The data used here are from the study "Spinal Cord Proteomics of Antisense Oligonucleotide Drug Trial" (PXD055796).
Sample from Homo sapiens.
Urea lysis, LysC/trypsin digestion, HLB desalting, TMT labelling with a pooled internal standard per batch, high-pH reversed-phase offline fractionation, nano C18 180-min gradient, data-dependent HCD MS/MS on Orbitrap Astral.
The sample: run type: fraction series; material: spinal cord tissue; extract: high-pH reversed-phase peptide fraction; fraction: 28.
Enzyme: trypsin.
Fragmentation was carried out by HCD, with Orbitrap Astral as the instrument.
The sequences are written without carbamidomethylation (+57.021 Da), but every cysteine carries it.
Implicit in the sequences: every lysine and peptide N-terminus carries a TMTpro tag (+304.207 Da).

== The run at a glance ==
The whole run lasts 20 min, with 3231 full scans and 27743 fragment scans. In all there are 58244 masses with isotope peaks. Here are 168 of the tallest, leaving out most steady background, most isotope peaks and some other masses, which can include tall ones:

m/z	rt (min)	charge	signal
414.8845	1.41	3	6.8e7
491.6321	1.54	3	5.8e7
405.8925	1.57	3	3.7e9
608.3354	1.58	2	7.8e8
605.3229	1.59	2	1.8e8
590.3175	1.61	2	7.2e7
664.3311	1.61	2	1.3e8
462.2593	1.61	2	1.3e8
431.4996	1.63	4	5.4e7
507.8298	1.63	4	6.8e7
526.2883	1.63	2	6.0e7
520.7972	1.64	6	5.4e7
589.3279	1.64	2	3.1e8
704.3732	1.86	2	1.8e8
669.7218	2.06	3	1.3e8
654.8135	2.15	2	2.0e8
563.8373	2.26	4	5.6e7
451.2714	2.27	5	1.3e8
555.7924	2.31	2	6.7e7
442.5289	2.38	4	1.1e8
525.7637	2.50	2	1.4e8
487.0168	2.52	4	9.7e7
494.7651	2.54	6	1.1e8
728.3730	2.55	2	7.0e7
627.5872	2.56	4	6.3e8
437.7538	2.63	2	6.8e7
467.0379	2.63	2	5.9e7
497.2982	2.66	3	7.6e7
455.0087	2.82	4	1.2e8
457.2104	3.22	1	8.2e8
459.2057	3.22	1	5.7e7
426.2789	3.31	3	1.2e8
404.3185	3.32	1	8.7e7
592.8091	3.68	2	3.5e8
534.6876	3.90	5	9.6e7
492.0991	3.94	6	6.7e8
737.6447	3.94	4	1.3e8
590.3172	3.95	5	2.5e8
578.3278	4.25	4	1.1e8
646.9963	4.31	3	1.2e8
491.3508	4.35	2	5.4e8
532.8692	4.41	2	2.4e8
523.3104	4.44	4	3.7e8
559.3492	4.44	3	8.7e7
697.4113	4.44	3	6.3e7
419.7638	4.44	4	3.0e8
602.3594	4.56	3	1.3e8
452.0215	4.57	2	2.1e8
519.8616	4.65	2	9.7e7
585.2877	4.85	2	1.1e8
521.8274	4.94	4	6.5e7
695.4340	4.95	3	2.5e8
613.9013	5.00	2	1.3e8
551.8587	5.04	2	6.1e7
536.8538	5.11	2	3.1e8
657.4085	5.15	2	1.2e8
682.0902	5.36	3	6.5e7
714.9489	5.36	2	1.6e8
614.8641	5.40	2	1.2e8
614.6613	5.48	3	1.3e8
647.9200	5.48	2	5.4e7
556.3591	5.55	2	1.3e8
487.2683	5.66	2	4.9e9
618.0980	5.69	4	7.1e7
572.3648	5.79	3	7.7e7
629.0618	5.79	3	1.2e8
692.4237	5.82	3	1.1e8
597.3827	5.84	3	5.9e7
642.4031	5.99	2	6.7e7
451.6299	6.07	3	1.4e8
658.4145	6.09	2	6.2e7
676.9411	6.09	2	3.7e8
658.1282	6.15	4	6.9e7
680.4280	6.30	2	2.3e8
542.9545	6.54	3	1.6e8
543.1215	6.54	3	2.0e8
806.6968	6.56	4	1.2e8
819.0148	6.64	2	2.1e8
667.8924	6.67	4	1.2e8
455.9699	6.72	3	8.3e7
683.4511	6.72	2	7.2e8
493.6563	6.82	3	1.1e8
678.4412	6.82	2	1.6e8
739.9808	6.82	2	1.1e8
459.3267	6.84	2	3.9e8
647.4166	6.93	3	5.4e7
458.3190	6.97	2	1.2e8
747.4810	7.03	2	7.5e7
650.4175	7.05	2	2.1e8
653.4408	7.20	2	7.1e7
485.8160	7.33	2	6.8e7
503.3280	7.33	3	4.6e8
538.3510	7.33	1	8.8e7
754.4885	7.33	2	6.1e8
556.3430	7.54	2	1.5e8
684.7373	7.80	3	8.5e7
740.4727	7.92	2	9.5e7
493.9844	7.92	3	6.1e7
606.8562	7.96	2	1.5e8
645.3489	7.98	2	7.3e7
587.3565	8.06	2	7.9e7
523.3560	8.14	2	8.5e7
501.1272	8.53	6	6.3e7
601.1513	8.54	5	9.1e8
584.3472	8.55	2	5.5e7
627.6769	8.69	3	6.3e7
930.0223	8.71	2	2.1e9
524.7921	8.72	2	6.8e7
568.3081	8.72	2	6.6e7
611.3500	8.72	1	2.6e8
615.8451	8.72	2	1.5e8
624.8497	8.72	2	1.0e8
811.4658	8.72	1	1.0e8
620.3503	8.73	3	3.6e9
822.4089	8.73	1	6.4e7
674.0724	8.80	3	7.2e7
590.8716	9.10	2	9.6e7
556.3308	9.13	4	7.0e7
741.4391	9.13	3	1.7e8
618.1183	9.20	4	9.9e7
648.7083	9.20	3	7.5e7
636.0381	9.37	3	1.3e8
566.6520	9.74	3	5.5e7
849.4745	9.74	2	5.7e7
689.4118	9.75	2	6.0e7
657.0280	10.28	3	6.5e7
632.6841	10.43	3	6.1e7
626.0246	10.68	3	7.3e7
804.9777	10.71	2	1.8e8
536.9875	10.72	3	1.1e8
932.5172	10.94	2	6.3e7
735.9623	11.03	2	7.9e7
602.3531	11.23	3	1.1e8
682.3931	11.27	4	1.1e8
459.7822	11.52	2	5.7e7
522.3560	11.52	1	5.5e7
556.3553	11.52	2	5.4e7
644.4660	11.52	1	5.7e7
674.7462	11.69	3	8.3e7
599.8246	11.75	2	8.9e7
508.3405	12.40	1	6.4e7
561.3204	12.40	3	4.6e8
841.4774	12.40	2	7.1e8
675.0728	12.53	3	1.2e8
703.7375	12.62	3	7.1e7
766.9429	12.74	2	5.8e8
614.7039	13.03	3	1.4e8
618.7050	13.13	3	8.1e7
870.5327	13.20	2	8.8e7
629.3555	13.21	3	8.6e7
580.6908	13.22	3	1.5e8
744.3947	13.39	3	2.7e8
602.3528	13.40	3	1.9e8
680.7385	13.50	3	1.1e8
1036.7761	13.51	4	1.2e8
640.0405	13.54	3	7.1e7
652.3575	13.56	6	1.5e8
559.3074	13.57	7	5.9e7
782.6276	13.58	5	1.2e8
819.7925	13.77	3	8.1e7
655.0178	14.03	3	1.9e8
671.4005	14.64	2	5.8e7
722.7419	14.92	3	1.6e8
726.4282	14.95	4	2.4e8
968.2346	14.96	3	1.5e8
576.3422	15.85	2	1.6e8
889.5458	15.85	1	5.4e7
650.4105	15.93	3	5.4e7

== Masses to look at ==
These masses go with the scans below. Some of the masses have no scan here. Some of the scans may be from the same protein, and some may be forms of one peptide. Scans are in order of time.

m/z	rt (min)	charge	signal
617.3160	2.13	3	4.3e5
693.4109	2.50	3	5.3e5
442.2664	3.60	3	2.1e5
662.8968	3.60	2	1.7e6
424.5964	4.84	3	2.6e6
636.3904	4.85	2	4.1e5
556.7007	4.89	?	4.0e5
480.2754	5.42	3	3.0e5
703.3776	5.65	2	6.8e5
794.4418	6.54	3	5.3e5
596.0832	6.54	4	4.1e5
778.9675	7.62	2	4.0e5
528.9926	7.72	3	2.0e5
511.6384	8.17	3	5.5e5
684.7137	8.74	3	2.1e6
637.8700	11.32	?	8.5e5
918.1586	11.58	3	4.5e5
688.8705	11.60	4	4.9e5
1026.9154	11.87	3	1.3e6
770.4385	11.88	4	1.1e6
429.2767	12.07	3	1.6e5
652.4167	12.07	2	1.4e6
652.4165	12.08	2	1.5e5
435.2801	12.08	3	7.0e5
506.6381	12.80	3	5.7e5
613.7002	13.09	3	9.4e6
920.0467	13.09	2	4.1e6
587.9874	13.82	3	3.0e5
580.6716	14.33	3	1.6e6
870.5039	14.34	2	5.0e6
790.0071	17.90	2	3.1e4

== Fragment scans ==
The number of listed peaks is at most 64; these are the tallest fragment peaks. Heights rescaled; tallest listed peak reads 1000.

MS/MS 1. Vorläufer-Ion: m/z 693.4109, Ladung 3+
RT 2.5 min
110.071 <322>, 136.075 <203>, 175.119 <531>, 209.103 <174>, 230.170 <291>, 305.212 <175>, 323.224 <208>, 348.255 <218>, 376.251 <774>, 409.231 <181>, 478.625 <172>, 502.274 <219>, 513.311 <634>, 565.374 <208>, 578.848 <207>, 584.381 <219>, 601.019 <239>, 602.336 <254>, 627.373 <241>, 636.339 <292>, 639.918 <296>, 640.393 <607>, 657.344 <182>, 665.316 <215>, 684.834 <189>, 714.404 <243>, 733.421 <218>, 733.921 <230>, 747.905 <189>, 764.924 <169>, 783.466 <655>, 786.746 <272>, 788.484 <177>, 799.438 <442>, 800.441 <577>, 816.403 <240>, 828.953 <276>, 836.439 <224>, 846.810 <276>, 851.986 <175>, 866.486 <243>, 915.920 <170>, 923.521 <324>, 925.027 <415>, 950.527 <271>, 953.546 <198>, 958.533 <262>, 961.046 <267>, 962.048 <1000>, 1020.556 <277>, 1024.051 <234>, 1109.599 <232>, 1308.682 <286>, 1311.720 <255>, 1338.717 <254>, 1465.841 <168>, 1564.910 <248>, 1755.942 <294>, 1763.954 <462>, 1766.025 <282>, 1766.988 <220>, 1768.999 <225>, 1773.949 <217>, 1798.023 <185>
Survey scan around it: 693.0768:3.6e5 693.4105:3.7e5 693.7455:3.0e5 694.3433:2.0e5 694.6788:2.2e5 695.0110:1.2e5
Fragment ions: 175.119 y(1); 502.274 y(4); 799.438 y(7); 1465.841 y(10); 733.421 y(10)²⁺; 1564.910 y(11); 376.251 b(1); 513.311 b(2); 788.484 b(9)²⁺; 348.255 a(1); 584.381 a(3); 110.071 imm. H; 305.212 cleaved tag; 733.921 y(10)²⁺ isotope; 800.441 y(7) isotope
Best hit: AHVSFKPTVAQQR with an M+1 precursor
Confidence: near certain, 99%
Protein: Inter-alpha-trypsin inhibitor heavy chain H2 (ITIH2, P19823)

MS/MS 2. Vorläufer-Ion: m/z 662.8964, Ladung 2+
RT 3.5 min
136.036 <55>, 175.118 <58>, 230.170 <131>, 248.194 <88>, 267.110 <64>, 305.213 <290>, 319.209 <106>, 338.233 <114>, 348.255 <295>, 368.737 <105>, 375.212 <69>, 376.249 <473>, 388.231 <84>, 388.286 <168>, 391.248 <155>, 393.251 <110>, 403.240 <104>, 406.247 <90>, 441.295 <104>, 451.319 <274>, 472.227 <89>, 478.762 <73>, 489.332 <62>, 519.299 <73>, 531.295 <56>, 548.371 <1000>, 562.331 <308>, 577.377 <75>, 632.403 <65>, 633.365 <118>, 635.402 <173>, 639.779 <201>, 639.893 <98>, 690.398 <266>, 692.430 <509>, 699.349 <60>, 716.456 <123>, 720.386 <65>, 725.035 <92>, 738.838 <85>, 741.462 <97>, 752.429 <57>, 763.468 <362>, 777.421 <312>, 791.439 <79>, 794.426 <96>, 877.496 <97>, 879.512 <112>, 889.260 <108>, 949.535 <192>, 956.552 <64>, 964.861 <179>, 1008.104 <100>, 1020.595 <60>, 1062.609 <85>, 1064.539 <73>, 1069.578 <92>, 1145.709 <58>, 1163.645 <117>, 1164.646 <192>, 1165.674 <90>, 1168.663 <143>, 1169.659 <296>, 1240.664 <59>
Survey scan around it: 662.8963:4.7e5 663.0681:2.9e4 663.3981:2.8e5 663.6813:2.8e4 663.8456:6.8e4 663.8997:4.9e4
Fragment ions: 451.319 y(1); 548.371 y(2); 635.402 y(3); 692.430 y(4); 763.468 y(5); 949.535 y(6); 376.249 b(1); 562.331 b(2); 633.365 b(3); 690.398 b(4); 777.421 b(5); 348.255 a(1); 305.213 cleaved tag
Best hit: AWAGSPK
Confidence: near certain, 99%
Protein: D-3-phosphoglycerate dehydrogenase (PHGDH, O43175)

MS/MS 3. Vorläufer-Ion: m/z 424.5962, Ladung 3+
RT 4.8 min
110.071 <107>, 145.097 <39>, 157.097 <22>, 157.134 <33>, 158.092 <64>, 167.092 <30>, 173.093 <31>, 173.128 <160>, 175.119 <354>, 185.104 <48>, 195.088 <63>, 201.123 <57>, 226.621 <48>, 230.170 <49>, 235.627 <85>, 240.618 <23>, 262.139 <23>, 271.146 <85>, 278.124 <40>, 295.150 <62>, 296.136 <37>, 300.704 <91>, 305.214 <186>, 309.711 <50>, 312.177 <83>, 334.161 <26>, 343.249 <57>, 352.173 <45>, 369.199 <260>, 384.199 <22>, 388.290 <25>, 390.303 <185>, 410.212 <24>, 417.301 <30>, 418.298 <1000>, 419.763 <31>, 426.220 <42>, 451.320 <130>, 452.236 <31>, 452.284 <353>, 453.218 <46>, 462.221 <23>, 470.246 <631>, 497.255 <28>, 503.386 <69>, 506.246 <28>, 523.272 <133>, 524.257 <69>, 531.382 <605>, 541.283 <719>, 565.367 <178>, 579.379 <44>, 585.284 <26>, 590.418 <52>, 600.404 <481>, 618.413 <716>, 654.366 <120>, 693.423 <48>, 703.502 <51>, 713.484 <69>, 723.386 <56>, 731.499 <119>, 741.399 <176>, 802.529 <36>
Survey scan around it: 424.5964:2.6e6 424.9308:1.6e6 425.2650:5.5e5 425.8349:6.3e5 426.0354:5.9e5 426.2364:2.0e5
Fragment ions: 175.119 y(1); 312.177 y(2); 369.199 y(3); 185.104 y(3)²⁺; 470.246 y(4); 235.627 y(4)²⁺; 541.283 y(5); 271.146 y(5)²⁺; 654.366 y(6); 741.399 y(7); 418.298 b(1); 531.382 b(2); 618.413 b(3); 731.499 b(4); 802.529 b(5); 158.092 y(1)-NH3; 295.150 y(2)-NH3; 352.173 y(3)-NH3; 452.236 y(4)-H2O; 453.218 y(4)-NH3; 226.621 y(4)-H2O²⁺; 523.272 y(5)-H2O; 524.257 y(5)-NH3; 262.139 y(5)-H2O²⁺; 723.386 y(7)-H2O; 600.404 b(3)-H2O; 713.484 b(4)-H2O; 390.303 a(1); 503.386 a(2); 590.418 a(3); 703.502 a(4); 145.097 int AT-CO; 167.092 int GH-CO; 173.093 int AT; 173.128 int IS-CO; 195.088 int GH; 201.123 int IS; 278.124 int TGH-H2O; 296.136 int TGH; 110.071 imm. H; 305.214 cleaved tag
Best hit: LISLATGHR
Confidence: near certain, 99%
Protein: Annexin A6 (ANXA6, P08133)

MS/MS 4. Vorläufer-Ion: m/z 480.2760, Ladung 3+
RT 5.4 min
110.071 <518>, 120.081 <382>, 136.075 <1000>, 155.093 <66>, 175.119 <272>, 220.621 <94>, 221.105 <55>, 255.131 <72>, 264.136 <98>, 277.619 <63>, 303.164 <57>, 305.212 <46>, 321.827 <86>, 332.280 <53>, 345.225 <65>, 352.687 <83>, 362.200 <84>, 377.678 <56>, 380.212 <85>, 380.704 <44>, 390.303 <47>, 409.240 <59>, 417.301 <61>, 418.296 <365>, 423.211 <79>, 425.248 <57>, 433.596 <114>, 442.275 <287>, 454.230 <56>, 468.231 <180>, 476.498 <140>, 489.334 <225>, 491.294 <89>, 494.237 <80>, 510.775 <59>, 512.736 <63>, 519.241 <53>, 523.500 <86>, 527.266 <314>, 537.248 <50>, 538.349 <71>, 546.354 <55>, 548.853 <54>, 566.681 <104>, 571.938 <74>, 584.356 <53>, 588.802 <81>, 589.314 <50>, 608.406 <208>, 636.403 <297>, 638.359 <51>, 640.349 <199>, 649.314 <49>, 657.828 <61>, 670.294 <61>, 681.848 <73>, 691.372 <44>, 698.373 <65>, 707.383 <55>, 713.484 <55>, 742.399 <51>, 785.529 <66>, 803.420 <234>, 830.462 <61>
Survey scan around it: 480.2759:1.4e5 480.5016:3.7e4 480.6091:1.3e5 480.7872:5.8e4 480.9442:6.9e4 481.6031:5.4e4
Fragment ions: 175.119 y(1); 220.621 y(3)²⁺; 527.266 y(4); 264.136 y(4)²⁺; 640.349 y(5); 803.420 y(6); 418.296 b(1); 489.334 b(2); 636.403 b(3); 423.211 y(3)-NH3; 255.131 y(4)-H2O²⁺; 390.303 a(1); 608.406 a(3); 110.071 imm. H; 120.081 imm. F; 136.075 imm. Y; 305.212 cleaved tag
Best hit: IAFYLSHQR
Confidence: near certain, 99%
Protein: Toll-like receptor 7 (TLR7, Q9NYK1)

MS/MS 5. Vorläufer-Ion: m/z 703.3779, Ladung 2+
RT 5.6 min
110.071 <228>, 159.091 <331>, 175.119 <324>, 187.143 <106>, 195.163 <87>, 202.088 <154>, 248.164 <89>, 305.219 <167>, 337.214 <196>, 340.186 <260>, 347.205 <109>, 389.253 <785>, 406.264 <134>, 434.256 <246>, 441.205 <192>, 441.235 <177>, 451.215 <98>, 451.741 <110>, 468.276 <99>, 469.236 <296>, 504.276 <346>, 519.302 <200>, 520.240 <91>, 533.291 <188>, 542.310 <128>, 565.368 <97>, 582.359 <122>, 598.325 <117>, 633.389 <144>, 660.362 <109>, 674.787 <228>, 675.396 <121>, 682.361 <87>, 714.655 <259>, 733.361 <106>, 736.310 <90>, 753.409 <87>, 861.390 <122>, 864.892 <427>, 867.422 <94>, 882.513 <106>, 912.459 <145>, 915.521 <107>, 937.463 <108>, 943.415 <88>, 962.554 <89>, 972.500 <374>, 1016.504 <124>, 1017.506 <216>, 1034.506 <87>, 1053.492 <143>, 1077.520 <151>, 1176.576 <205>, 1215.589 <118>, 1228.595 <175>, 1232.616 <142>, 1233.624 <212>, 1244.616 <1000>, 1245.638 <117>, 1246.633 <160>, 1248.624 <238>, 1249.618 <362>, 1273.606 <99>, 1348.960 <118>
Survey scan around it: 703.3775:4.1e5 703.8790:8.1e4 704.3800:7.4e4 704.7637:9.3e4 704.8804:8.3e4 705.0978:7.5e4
Fragment ions: 175.119 y(1); 389.253 y(3); 504.276 y(4); 972.500 y(8); 434.256 b(1); 660.362 b(3); 1017.506 b(6); 406.264 a(1); 340.186 int PEL
Best hit: EPELEDLTR
Confidence: near certain, 99%
Protein: E3 SUMO-protein ligase RanBP2 (RANBP2, P49792)

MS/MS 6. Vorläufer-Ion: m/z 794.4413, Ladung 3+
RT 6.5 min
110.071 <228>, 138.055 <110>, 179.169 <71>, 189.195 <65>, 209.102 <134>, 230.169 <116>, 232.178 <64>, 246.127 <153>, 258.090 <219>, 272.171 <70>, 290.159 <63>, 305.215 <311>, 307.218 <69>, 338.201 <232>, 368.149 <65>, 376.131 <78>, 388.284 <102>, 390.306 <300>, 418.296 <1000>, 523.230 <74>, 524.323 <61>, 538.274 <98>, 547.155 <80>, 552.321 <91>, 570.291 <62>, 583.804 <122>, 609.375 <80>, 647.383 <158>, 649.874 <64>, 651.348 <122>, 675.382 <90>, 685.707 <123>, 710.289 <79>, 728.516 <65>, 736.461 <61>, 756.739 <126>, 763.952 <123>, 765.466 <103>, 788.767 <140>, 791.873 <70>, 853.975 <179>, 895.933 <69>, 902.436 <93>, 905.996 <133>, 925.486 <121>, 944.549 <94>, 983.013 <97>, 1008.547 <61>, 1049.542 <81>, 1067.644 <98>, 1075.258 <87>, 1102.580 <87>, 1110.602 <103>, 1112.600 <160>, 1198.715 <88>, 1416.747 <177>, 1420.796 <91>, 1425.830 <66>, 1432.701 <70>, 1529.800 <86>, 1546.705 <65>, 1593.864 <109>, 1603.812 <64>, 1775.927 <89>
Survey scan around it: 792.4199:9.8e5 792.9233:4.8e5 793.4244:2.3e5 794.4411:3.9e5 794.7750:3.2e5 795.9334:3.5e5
Fragment ions: 1593.864 y(8); 853.975 y(9)²⁺; 418.296 b(1); 675.382 b(3); 1049.542 b(6); 925.486 y(10)-NH3²⁺; 390.306 a(1); 647.383 a(3); 788.767 precursor-NH3³⁺; 305.215 cleaved tag
Best hit: LPCICTYNGDKK
Confidence: very likely, 90%
Protein: Striatin-3 (STRN3, Q13033)

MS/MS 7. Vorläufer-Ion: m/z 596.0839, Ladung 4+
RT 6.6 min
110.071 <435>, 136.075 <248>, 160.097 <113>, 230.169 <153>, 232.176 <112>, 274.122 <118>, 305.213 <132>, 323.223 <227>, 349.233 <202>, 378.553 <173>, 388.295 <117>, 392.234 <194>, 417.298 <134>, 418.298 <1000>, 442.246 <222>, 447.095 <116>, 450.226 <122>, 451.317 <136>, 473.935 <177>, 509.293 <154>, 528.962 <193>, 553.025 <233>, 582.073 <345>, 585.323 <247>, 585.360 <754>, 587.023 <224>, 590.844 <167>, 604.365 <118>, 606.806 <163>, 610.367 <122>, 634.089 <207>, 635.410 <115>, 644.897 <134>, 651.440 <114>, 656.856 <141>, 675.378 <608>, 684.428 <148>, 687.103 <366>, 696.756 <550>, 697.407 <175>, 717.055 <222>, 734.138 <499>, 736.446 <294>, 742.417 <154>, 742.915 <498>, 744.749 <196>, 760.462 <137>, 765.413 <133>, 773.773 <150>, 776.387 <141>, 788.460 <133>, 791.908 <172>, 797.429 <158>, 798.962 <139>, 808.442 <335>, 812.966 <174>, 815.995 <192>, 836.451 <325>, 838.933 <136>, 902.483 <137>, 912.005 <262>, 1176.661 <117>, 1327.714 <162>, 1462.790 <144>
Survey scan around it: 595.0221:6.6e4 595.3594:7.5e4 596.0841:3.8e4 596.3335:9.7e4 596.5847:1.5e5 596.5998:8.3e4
Fragment ions: 451.317 y(1); 585.360 y(5)²⁺; 797.429 y(8)²⁺; 418.298 b(1); 675.378 b(3); 788.460 b(4); 136.075 imm. Y; 305.213 cleaved tag
Best hit: LPCICTYNGDKK
Confidence: very likely, 90%
Protein: Striatin-3 (STRN3, Q13033)

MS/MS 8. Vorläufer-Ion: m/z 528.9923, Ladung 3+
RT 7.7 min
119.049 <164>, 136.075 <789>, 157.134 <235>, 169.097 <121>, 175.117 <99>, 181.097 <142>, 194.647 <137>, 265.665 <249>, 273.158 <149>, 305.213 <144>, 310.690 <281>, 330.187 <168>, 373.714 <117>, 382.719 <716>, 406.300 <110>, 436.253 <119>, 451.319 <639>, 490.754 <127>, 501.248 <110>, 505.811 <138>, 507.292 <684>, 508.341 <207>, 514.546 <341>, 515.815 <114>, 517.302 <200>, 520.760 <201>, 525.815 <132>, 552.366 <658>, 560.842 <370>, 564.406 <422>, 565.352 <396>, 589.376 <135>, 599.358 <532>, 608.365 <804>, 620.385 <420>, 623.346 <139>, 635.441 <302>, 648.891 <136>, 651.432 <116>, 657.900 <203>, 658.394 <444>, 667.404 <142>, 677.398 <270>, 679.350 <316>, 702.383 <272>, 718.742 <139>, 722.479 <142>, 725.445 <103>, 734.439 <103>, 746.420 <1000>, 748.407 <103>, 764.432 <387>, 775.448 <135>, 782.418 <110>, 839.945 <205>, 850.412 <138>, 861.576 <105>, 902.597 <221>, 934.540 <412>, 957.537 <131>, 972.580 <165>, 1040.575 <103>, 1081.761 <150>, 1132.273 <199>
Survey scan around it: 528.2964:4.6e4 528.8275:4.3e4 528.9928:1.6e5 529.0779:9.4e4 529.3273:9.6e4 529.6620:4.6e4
Fragment ions: 451.319 y(1); 552.366 y(2); 651.432 y(3); 722.479 y(4); 436.253 b(1); 507.292 b(2); 620.385 b(3); 677.398 b(4); 764.432 b(5); 934.540 b(7); 746.420 b(5)-H2O; 305.213 cleaved tag
Best hit: MALGSVAVTK
Confidence: near certain, 99%
Protein: Transgelin-3 (TAGLN3, Q9UI15)

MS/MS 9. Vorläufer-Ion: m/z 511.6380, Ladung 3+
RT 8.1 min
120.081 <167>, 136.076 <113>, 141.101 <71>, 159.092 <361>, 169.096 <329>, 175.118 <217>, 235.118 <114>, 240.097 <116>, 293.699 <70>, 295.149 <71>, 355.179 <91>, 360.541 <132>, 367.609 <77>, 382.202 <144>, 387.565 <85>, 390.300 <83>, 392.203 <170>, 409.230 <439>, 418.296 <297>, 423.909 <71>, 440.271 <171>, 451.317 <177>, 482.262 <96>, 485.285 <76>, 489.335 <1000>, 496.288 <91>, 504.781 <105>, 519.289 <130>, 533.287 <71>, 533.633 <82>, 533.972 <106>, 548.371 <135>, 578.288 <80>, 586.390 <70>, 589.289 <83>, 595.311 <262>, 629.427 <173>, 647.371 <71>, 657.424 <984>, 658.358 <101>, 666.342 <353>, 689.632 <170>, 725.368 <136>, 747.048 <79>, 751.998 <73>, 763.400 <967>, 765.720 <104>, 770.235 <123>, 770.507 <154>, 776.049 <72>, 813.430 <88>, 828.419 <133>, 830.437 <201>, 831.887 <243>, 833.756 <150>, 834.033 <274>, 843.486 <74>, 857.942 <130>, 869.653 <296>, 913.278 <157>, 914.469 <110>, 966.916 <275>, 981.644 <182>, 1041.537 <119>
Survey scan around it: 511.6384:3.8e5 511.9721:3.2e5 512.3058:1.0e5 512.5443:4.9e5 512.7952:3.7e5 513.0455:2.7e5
Fragment ions: 175.118 y(1); 409.230 y(3); 595.311 y(4); 666.342 y(5); 763.400 y(6); 382.202 y(6)²⁺; 418.296 b(1); 489.335 b(2); 586.390 b(3); 657.424 b(4); 770.507 b(5); 295.149 y(2)-NH3; 392.203 y(3)-NH3; 578.288 y(4)-NH3; 390.300 a(1); 629.427 a(4); 141.101 int AP-CO; 169.096 int AP; 235.118 int PH; 589.289 int PAWPH; 159.092 imm. W
Best hit: LAPALPAWPHR
Confidence: near certain, 99%
Protein: 28S rRNA (cytosine-C(5))-methyltransferase (NSUN5, Q96P11)

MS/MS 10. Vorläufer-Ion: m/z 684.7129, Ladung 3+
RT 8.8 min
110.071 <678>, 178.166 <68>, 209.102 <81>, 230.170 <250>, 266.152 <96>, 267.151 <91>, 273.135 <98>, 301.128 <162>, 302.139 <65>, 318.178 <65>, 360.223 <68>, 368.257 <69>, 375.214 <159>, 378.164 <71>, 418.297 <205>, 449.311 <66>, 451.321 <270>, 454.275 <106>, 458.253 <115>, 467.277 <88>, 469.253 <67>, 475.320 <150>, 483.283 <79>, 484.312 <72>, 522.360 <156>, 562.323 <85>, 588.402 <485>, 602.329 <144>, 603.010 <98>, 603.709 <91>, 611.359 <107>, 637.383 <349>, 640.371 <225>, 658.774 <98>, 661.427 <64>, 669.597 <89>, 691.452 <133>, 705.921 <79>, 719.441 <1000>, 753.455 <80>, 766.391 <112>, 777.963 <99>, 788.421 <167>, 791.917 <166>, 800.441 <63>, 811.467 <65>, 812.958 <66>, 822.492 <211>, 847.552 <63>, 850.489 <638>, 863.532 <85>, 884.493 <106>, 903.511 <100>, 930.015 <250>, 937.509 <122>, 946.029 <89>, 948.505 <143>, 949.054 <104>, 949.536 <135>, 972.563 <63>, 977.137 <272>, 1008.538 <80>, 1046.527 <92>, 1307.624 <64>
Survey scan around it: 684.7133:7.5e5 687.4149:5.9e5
Fragment ions: 451.321 y(1); 522.360 y(2); 637.383 y(3); 800.441 y(4); 937.509 y(5); 469.253 y(5)²⁺; 1008.538 y(6); 418.297 b(1); 475.320 b(2); 588.402 b(3); 719.441 b(4); 850.489 b(5); 691.452 a(4); 822.492 a(5); 209.102 int AH; 266.152 int PPA; 273.135 int HY-CO; 301.128 int HY; 110.071 imm. H
Best hit: LGLMMPPAHYDAK
Confidence: near certain, 99%
Protein: Annexin A6 (ANXA6, P08133)

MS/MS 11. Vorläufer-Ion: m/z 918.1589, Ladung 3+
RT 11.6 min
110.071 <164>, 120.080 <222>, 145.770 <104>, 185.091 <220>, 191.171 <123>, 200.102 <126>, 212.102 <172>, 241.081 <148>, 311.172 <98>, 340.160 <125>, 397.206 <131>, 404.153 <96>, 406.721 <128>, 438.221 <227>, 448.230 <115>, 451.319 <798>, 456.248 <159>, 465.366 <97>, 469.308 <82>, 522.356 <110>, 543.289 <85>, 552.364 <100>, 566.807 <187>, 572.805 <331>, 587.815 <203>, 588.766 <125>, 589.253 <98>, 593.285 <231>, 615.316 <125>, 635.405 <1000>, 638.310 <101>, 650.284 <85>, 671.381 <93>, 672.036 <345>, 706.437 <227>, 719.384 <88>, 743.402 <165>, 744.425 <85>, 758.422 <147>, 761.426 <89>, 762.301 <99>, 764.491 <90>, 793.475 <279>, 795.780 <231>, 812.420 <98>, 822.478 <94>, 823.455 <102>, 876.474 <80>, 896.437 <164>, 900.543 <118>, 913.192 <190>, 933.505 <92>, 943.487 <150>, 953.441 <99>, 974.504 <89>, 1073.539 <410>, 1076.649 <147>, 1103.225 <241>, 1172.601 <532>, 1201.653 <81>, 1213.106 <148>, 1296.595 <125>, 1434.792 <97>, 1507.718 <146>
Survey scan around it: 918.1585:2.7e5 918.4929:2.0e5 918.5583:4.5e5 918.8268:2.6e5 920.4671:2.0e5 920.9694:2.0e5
Fragment ions: 451.319 y(1); 635.405 y(3); 706.437 y(4); 793.475 y(5); 743.402 b(3); 1073.539 b(6); 1172.601 b(7); 1434.792 y(11)-H2O; 120.080 imm. F
Best hit: FQYCVAVGAQTFPSVSAPSK
Confidence: very likely, 90%
Protein: Double-stranded RNA-specific adenosine deaminase (ADAR, P55265)

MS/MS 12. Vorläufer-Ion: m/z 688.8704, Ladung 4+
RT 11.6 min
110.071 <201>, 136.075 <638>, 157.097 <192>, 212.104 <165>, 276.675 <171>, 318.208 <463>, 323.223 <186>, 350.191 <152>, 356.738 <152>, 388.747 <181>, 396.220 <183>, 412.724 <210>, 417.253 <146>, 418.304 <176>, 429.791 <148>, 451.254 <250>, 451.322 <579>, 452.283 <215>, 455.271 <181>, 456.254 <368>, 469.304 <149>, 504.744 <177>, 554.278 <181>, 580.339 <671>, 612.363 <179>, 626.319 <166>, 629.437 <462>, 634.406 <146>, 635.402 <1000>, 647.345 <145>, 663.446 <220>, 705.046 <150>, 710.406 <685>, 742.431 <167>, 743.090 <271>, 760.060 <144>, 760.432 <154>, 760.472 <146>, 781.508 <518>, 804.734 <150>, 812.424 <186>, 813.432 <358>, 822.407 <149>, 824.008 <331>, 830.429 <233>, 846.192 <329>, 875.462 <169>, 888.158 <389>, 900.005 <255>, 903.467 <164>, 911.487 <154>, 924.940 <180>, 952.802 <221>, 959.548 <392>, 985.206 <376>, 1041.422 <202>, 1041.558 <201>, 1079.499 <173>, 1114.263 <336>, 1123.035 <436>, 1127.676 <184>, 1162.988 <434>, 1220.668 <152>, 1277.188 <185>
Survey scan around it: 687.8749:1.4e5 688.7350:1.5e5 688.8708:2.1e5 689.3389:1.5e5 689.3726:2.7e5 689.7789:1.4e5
Fragment ions: 451.322 y(1); 635.402 y(3); 318.208 y(3)²⁺; 612.363 y(9)²⁺; 452.283 b(1); 580.339 b(2); 136.075 imm. Y
Best hit: FQYCVAVGAQTFPSVSAPSK
Confidence: very likely, 90%
Protein: Double-stranded RNA-specific adenosine deaminase (ADAR, P55265)

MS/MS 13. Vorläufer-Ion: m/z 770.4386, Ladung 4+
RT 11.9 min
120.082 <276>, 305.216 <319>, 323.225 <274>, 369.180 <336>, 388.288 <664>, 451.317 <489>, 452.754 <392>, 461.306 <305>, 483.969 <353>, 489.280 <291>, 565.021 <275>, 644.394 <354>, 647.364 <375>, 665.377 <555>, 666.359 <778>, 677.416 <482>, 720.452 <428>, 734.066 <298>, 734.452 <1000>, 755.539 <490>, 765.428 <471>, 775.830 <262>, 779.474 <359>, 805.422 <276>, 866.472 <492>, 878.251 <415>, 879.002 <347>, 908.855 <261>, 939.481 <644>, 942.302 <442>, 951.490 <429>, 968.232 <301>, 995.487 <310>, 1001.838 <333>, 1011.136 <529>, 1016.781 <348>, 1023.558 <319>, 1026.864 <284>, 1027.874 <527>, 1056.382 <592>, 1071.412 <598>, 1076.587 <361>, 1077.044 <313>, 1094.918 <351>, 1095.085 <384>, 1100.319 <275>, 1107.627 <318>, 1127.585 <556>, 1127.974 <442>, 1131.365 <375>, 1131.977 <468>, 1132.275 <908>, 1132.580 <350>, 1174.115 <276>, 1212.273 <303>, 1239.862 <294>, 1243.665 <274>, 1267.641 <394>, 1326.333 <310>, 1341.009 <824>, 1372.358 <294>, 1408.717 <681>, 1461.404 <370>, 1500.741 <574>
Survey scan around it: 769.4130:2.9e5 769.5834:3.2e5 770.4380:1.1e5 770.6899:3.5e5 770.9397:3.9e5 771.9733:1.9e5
Fragment ions: 666.359 y(6); 765.428 y(7); 866.472 y(8); 1243.665 y(11); 1107.627 y(18)²⁺; 665.377 b(4); 734.452 b(9)²⁺; 647.364 b(4)-H2O; 305.216 cleaved tag
Best hit: STATISGLKPGVDYTITVYAVTGR
Confidence: very likely, 90%
Protein: Fibronectin (FN1, P02751)

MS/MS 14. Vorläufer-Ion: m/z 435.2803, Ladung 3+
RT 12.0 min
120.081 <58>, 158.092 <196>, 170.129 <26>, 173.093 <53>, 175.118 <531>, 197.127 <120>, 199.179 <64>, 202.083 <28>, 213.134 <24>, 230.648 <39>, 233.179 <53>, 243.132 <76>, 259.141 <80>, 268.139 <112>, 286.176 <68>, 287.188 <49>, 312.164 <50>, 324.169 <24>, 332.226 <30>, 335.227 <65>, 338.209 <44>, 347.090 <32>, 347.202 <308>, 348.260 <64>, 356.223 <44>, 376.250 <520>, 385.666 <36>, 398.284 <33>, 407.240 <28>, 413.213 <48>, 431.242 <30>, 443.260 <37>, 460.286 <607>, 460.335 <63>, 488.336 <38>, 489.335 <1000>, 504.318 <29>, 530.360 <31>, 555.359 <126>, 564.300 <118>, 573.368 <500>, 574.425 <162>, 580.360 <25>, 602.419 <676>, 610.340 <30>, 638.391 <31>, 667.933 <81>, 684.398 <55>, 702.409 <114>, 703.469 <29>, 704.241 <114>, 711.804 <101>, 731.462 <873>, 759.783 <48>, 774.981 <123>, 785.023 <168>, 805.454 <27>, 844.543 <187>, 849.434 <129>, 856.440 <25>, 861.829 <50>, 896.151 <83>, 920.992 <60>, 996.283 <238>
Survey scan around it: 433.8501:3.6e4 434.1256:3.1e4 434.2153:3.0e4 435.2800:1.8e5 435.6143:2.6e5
Fragment ions: 175.118 y(1); 347.202 y(3); 460.286 y(4); 230.648 y(4)²⁺; 573.368 y(5); 287.188 y(5)²⁺; 702.409 y(6); 376.250 b(1); 489.335 b(2); 602.419 b(3); 731.462 b(4); 844.543 b(5); 158.092 y(1)-NH3; 259.141 y(2)-NH3; 443.260 y(4)-NH3; 555.359 y(5)-H2O; 684.398 y(6)-H2O; 348.260 a(1); 574.425 a(3); 703.469 a(4); 173.093 int AT; 243.132 int IE; 286.176 int LAT
Best hit: ALIEILATR
Confidence: near certain, 99%
Protein: Annexin A6 (ANXA6, P08133)

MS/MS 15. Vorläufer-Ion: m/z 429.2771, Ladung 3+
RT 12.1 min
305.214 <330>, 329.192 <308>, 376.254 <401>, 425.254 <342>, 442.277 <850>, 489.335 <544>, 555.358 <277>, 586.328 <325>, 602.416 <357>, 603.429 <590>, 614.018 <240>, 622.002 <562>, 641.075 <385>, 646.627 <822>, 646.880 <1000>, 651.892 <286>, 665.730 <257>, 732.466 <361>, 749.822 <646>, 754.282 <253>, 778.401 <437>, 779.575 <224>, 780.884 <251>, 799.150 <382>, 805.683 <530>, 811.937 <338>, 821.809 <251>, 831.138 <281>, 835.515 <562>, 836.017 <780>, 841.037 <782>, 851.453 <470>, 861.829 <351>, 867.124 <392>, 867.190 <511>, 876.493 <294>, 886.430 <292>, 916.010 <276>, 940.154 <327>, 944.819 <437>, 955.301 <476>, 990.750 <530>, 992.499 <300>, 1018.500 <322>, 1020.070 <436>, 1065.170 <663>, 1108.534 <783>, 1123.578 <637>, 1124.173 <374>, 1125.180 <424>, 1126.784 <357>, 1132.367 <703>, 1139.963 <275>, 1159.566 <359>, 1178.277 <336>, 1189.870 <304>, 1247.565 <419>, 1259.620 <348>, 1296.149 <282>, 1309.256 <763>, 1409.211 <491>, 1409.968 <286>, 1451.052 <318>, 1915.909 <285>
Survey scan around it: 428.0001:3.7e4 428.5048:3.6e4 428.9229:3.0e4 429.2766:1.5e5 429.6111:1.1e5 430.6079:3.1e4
Fragment ions: 329.192 y(3); 442.277 y(4); 555.358 y(5); 376.254 b(1); 489.335 b(2); 602.416 b(3); 425.254 y(4)-NH3; 305.214 cleaved tag
Best hit: ALIEILAT(-18.01)R
Confidence: toss-up, 40%
Protein: Annexin A6 (ANXA6, P08133), if the peptide is right

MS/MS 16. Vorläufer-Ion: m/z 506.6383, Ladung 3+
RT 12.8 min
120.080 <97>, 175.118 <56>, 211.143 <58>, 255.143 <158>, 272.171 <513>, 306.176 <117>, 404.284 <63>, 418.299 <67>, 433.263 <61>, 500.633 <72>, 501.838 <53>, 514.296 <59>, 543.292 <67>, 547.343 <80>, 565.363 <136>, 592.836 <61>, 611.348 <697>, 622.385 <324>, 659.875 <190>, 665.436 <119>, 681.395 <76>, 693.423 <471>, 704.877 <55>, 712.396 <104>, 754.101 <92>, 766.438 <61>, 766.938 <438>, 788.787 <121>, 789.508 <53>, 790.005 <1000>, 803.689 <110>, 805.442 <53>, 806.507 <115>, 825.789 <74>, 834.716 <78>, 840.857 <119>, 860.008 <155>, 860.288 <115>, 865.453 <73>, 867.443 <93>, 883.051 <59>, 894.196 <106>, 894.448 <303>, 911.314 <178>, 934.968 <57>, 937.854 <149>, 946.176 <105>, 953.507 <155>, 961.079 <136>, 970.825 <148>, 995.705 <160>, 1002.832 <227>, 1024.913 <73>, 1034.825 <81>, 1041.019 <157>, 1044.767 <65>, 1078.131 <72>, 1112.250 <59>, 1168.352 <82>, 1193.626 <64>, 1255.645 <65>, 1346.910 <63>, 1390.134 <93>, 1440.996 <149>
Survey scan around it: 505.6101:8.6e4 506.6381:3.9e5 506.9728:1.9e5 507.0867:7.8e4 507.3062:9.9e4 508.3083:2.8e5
Fragment ions: 175.118 y(1); 272.171 y(2); 514.296 y(4); 611.348 y(5); 306.176 y(5)²⁺; 712.396 y(6); 418.299 b(1); 565.363 b(2); 622.385 b(3); 693.423 b(4); 806.507 b(5); 255.143 y(2)-NH3; 500.633 precursor-H2O³⁺; 120.080 imm. F
Best hit: LFGALTPLEPR
Confidence: near certain, 99%
Protein: AP-3 complex subunit delta-1 (AP3D1, O14617)

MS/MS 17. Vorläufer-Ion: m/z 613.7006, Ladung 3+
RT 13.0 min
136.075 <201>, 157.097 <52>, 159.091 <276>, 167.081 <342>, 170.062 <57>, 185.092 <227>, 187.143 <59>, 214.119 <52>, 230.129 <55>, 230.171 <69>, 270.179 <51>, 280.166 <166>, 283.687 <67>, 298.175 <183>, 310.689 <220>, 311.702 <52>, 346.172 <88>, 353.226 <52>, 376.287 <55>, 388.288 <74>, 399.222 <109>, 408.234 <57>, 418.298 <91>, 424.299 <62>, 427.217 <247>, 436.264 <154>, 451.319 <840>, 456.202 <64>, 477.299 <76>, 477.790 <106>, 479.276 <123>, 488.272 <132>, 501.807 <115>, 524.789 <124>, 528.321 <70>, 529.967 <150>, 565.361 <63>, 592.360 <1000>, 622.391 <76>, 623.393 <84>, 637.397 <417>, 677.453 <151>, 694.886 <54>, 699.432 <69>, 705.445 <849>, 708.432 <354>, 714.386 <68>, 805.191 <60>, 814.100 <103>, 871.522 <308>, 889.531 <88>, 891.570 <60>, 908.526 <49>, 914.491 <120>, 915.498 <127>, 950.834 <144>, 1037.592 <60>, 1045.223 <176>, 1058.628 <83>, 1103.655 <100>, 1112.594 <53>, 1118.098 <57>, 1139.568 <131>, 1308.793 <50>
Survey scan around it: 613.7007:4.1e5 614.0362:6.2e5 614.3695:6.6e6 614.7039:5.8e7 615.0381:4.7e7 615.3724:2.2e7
Fragment ions: 451.319 y(1); 637.397 y(2); 708.432 y(3); 1037.592 y(6); 479.276 b(2); 592.360 b(3); 705.445 b(4); 889.531 b(6); 310.689 y(2)-NH3²⁺; 871.522 b(6)-H2O; 677.453 a(4); 157.097 int PS-CO; 167.081 int PS-H2O; 185.092 int PS; 280.166 int LPS-H2O; 298.175 int LPS; 427.217 int PSLE; 159.091 imm. W
Best hit: SSLLPSLEAWK
Confidence: near certain, 99%
Protein: D-3-phosphoglycerate dehydrogenase (PHGDH, O43175)

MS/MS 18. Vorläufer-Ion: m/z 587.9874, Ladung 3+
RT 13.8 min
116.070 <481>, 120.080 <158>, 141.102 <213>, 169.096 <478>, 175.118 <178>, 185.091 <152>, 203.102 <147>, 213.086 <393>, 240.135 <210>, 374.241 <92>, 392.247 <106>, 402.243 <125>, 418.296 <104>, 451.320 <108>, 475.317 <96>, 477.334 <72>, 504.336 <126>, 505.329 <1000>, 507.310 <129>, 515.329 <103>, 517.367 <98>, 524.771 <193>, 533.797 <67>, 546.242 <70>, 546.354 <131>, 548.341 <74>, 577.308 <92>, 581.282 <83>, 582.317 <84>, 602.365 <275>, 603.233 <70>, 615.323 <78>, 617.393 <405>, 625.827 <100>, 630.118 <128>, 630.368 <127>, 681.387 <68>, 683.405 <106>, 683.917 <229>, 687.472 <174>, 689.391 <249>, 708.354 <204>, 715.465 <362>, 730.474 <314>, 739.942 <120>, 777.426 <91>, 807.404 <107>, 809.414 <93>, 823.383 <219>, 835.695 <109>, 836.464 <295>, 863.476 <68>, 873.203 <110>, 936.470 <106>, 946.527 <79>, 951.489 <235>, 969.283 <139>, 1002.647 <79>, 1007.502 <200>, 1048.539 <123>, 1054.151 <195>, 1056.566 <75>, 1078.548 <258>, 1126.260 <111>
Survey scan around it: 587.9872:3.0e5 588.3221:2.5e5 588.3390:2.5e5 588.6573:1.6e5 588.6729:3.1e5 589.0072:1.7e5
Fragment ions: 116.070 y(1); 203.102 y(2); 418.296 b(1); 546.354 b(2); 617.393 b(3); 730.474 b(4); 185.091 y(2)-H2O
Best hit: LQALVNSLCAGQSP
Confidence: very likely, 90%
Protein: Nicotinate phosphoribosyltransferase (NAPRT, Q6XQN6)

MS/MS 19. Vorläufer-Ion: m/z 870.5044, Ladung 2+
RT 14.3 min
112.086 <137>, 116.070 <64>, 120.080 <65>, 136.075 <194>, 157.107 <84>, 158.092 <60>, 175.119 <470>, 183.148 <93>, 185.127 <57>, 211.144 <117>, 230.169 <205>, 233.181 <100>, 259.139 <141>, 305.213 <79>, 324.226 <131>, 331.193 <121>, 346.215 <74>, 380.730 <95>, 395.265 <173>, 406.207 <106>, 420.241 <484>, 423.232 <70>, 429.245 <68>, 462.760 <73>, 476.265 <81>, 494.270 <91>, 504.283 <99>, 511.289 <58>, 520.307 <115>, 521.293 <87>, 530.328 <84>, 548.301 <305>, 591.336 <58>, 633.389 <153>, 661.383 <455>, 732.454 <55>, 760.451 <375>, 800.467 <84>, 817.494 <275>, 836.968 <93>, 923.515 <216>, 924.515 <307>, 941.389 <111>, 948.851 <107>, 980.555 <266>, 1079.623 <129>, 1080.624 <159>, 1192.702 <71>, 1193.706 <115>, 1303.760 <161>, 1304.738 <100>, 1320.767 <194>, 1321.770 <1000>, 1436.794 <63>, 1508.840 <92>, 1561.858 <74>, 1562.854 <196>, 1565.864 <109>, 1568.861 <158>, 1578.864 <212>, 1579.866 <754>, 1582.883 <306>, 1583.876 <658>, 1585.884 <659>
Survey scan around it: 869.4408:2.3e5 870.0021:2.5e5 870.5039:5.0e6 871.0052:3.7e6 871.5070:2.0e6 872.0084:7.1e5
Fragment ions: 175.119 y(1); 423.232 y(3); 494.270 y(4); 817.494 y(7); 980.555 y(8); 1079.623 y(9); 1192.702 y(10); 1320.767 y(11); 420.241 b(1); 548.301 b(2); 661.383 b(3); 760.451 b(4); 923.515 b(5); 157.107 y(1)-H2O; 158.092 y(1)-NH3; 259.139 y(2)-NH3; 406.207 y(3)-NH3; 476.265 y(4)-H2O; 800.467 y(7)-NH3; 520.307 a(2); 633.389 a(3); 732.454 a(4); 324.226 int PLL; 395.265 int PLLA; 504.283 int QLVY; 112.086 imm. R-NH3; 120.080 imm. F; 136.075 imm. Y; 305.213 cleaved tag; 1080.624 y(9) isotope
Best hit: DQLVYPLLAFTR
Confidence: near certain, 99%
Protein: F-box only protein 7 (FBXO7, Q9Y3I1)

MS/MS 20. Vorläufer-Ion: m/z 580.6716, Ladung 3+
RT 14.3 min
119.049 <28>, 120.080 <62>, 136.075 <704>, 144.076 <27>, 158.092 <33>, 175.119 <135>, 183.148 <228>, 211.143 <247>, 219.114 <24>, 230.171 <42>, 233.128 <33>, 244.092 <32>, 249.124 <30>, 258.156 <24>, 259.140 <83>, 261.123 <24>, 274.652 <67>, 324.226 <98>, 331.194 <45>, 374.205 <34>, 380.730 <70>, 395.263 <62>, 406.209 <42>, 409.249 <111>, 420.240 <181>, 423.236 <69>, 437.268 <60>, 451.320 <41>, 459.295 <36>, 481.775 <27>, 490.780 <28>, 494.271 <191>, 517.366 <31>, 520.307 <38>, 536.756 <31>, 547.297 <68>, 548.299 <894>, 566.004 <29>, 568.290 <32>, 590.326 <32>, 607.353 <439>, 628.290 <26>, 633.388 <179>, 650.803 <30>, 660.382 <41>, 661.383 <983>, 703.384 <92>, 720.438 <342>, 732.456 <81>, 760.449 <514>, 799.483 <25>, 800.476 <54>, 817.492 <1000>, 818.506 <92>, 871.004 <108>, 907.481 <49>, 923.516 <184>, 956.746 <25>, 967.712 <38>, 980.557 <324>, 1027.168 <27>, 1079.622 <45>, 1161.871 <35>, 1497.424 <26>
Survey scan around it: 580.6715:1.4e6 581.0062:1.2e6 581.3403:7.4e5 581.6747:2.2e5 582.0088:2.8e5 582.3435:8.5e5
The same neutral mass as scan 19, at another charge and at about the same time. Recurring here: scan 19's b(4), b(5), y(1), y(3), y(4), y(7), y(8) and y(9).
Fragment ions: 175.119 y(1); 423.236 y(3); 494.271 y(4); 607.353 y(5); 720.438 y(6); 817.492 y(7); 409.249 y(7)²⁺; 980.557 y(8); 490.780 y(8)²⁺; 1079.622 y(9); 420.240 b(1); 548.299 b(2); 661.383 b(3); 760.449 b(4); 923.516 b(5); 158.092 y(1)-NH3; 258.156 y(2)-H2O; 259.140 y(2)-NH3; 406.209 y(3)-NH3; 590.326 y(5)-NH3; 799.483 y(7)-H2O; 481.775 y(8)-H2O²⁺; 520.307 a(2); 633.388 a(3); 732.456 a(4); 183.148 int PL-CO; 211.143 int PL; 219.114 int AF; 233.128 int YP-CO; 249.124 int FT; 261.123 int YP; 324.226 int PLL; 374.205 int YPL; 395.263 int PLLA; 120.080 imm. F; 136.075 imm. Y
Best hit: DQLVYPLLAFTR
Confidence: near certain, 99%
Protein: F-box only protein 7 (FBXO7, Q9Y3I1)

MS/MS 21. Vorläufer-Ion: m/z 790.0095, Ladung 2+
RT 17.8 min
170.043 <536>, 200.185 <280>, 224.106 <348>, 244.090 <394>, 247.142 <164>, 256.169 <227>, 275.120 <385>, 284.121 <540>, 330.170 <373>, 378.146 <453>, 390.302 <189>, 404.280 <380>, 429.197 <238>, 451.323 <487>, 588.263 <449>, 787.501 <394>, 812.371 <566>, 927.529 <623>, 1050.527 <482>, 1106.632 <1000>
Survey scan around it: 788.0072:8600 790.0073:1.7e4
Fragment ions: -
Best hit: not identified

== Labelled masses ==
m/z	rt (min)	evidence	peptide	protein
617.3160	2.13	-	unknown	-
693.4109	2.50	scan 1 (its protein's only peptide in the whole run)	AHVSFKPTVAQQR with an M+1 precursor	ITIH2 (rests on one peptide)
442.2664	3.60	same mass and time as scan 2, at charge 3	AWAGSPK	PHGDH
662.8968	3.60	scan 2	AWAGSPK	PHGDH
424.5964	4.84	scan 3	LISLATGHR	ANXA6
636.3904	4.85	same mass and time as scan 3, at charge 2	LISLATGHR	ANXA6
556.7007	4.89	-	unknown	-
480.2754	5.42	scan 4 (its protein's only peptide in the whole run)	IAFYLSHQR	TLR7 (rests on one peptide)
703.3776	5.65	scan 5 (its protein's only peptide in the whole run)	EPELEDLTR	RANBP2 (rests on one peptide)
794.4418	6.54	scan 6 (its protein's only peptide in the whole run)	LPCICTYNGDKK	STRN3 (rests on one peptide)
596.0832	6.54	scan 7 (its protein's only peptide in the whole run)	LPCICTYNGDKK	STRN3 (rests on one peptide)
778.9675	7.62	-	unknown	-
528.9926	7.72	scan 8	MALGSVAVTK	TAGLN3
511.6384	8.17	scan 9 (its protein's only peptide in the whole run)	LAPALPAWPHR	NSUN5 (rests on one peptide)
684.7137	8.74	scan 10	LGLMMPPAHYDAK	ANXA6
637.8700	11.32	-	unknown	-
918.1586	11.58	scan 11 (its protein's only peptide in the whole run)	FQYCVAVGAQTFPSVSAPSK	ADAR (rests on one peptide)
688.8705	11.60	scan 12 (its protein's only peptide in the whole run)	FQYCVAVGAQTFPSVSAPSK	ADAR (rests on one peptide)
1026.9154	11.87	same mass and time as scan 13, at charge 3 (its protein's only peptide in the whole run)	STATISGLKPGVDYTITVYAVTGR	FN1 (rests on one peptide)
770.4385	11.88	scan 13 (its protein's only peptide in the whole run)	STATISGLKPGVDYTITVYAVTGR	FN1 (rests on one peptide)
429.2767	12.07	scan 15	ALIEILAT(-18.01)R (only a guess)	ANXA6, if the peptide is right
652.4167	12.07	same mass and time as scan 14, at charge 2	ALIEILATR	ANXA6
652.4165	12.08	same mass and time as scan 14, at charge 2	ALIEILATR	ANXA6
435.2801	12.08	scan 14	ALIEILATR	ANXA6
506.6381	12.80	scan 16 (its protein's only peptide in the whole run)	LFGALTPLEPR	AP3D1 (rests on one peptide)
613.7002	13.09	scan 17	SSLLPSLEAWK	PHGDH
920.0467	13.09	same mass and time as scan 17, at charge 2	SSLLPSLEAWK	PHGDH
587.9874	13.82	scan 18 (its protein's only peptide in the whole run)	LQALVNSLCAGQSP	NAPRT (rests on one peptide)
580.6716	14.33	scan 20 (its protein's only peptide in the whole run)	DQLVYPLLAFTR	FBXO7 (rests on one peptide)
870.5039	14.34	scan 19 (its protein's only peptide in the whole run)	DQLVYPLLAFTR	FBXO7 (rests on one peptide)
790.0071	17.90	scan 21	unknown	-

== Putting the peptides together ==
- Scans 2 and 17: 2 peptides of D-3-phosphoglycerate dehydrogenase (PHGDH, O43175). These scans cover residues 345-351 and 512-522 of its 533 residues.
- Scans 3, 10 and 14: 3 peptides of Annexin A6 (ANXA6, P08133). These scans cover residues 430-442, 457-465 and 501-509 of its 673 residues. Scan 15 may belong here too.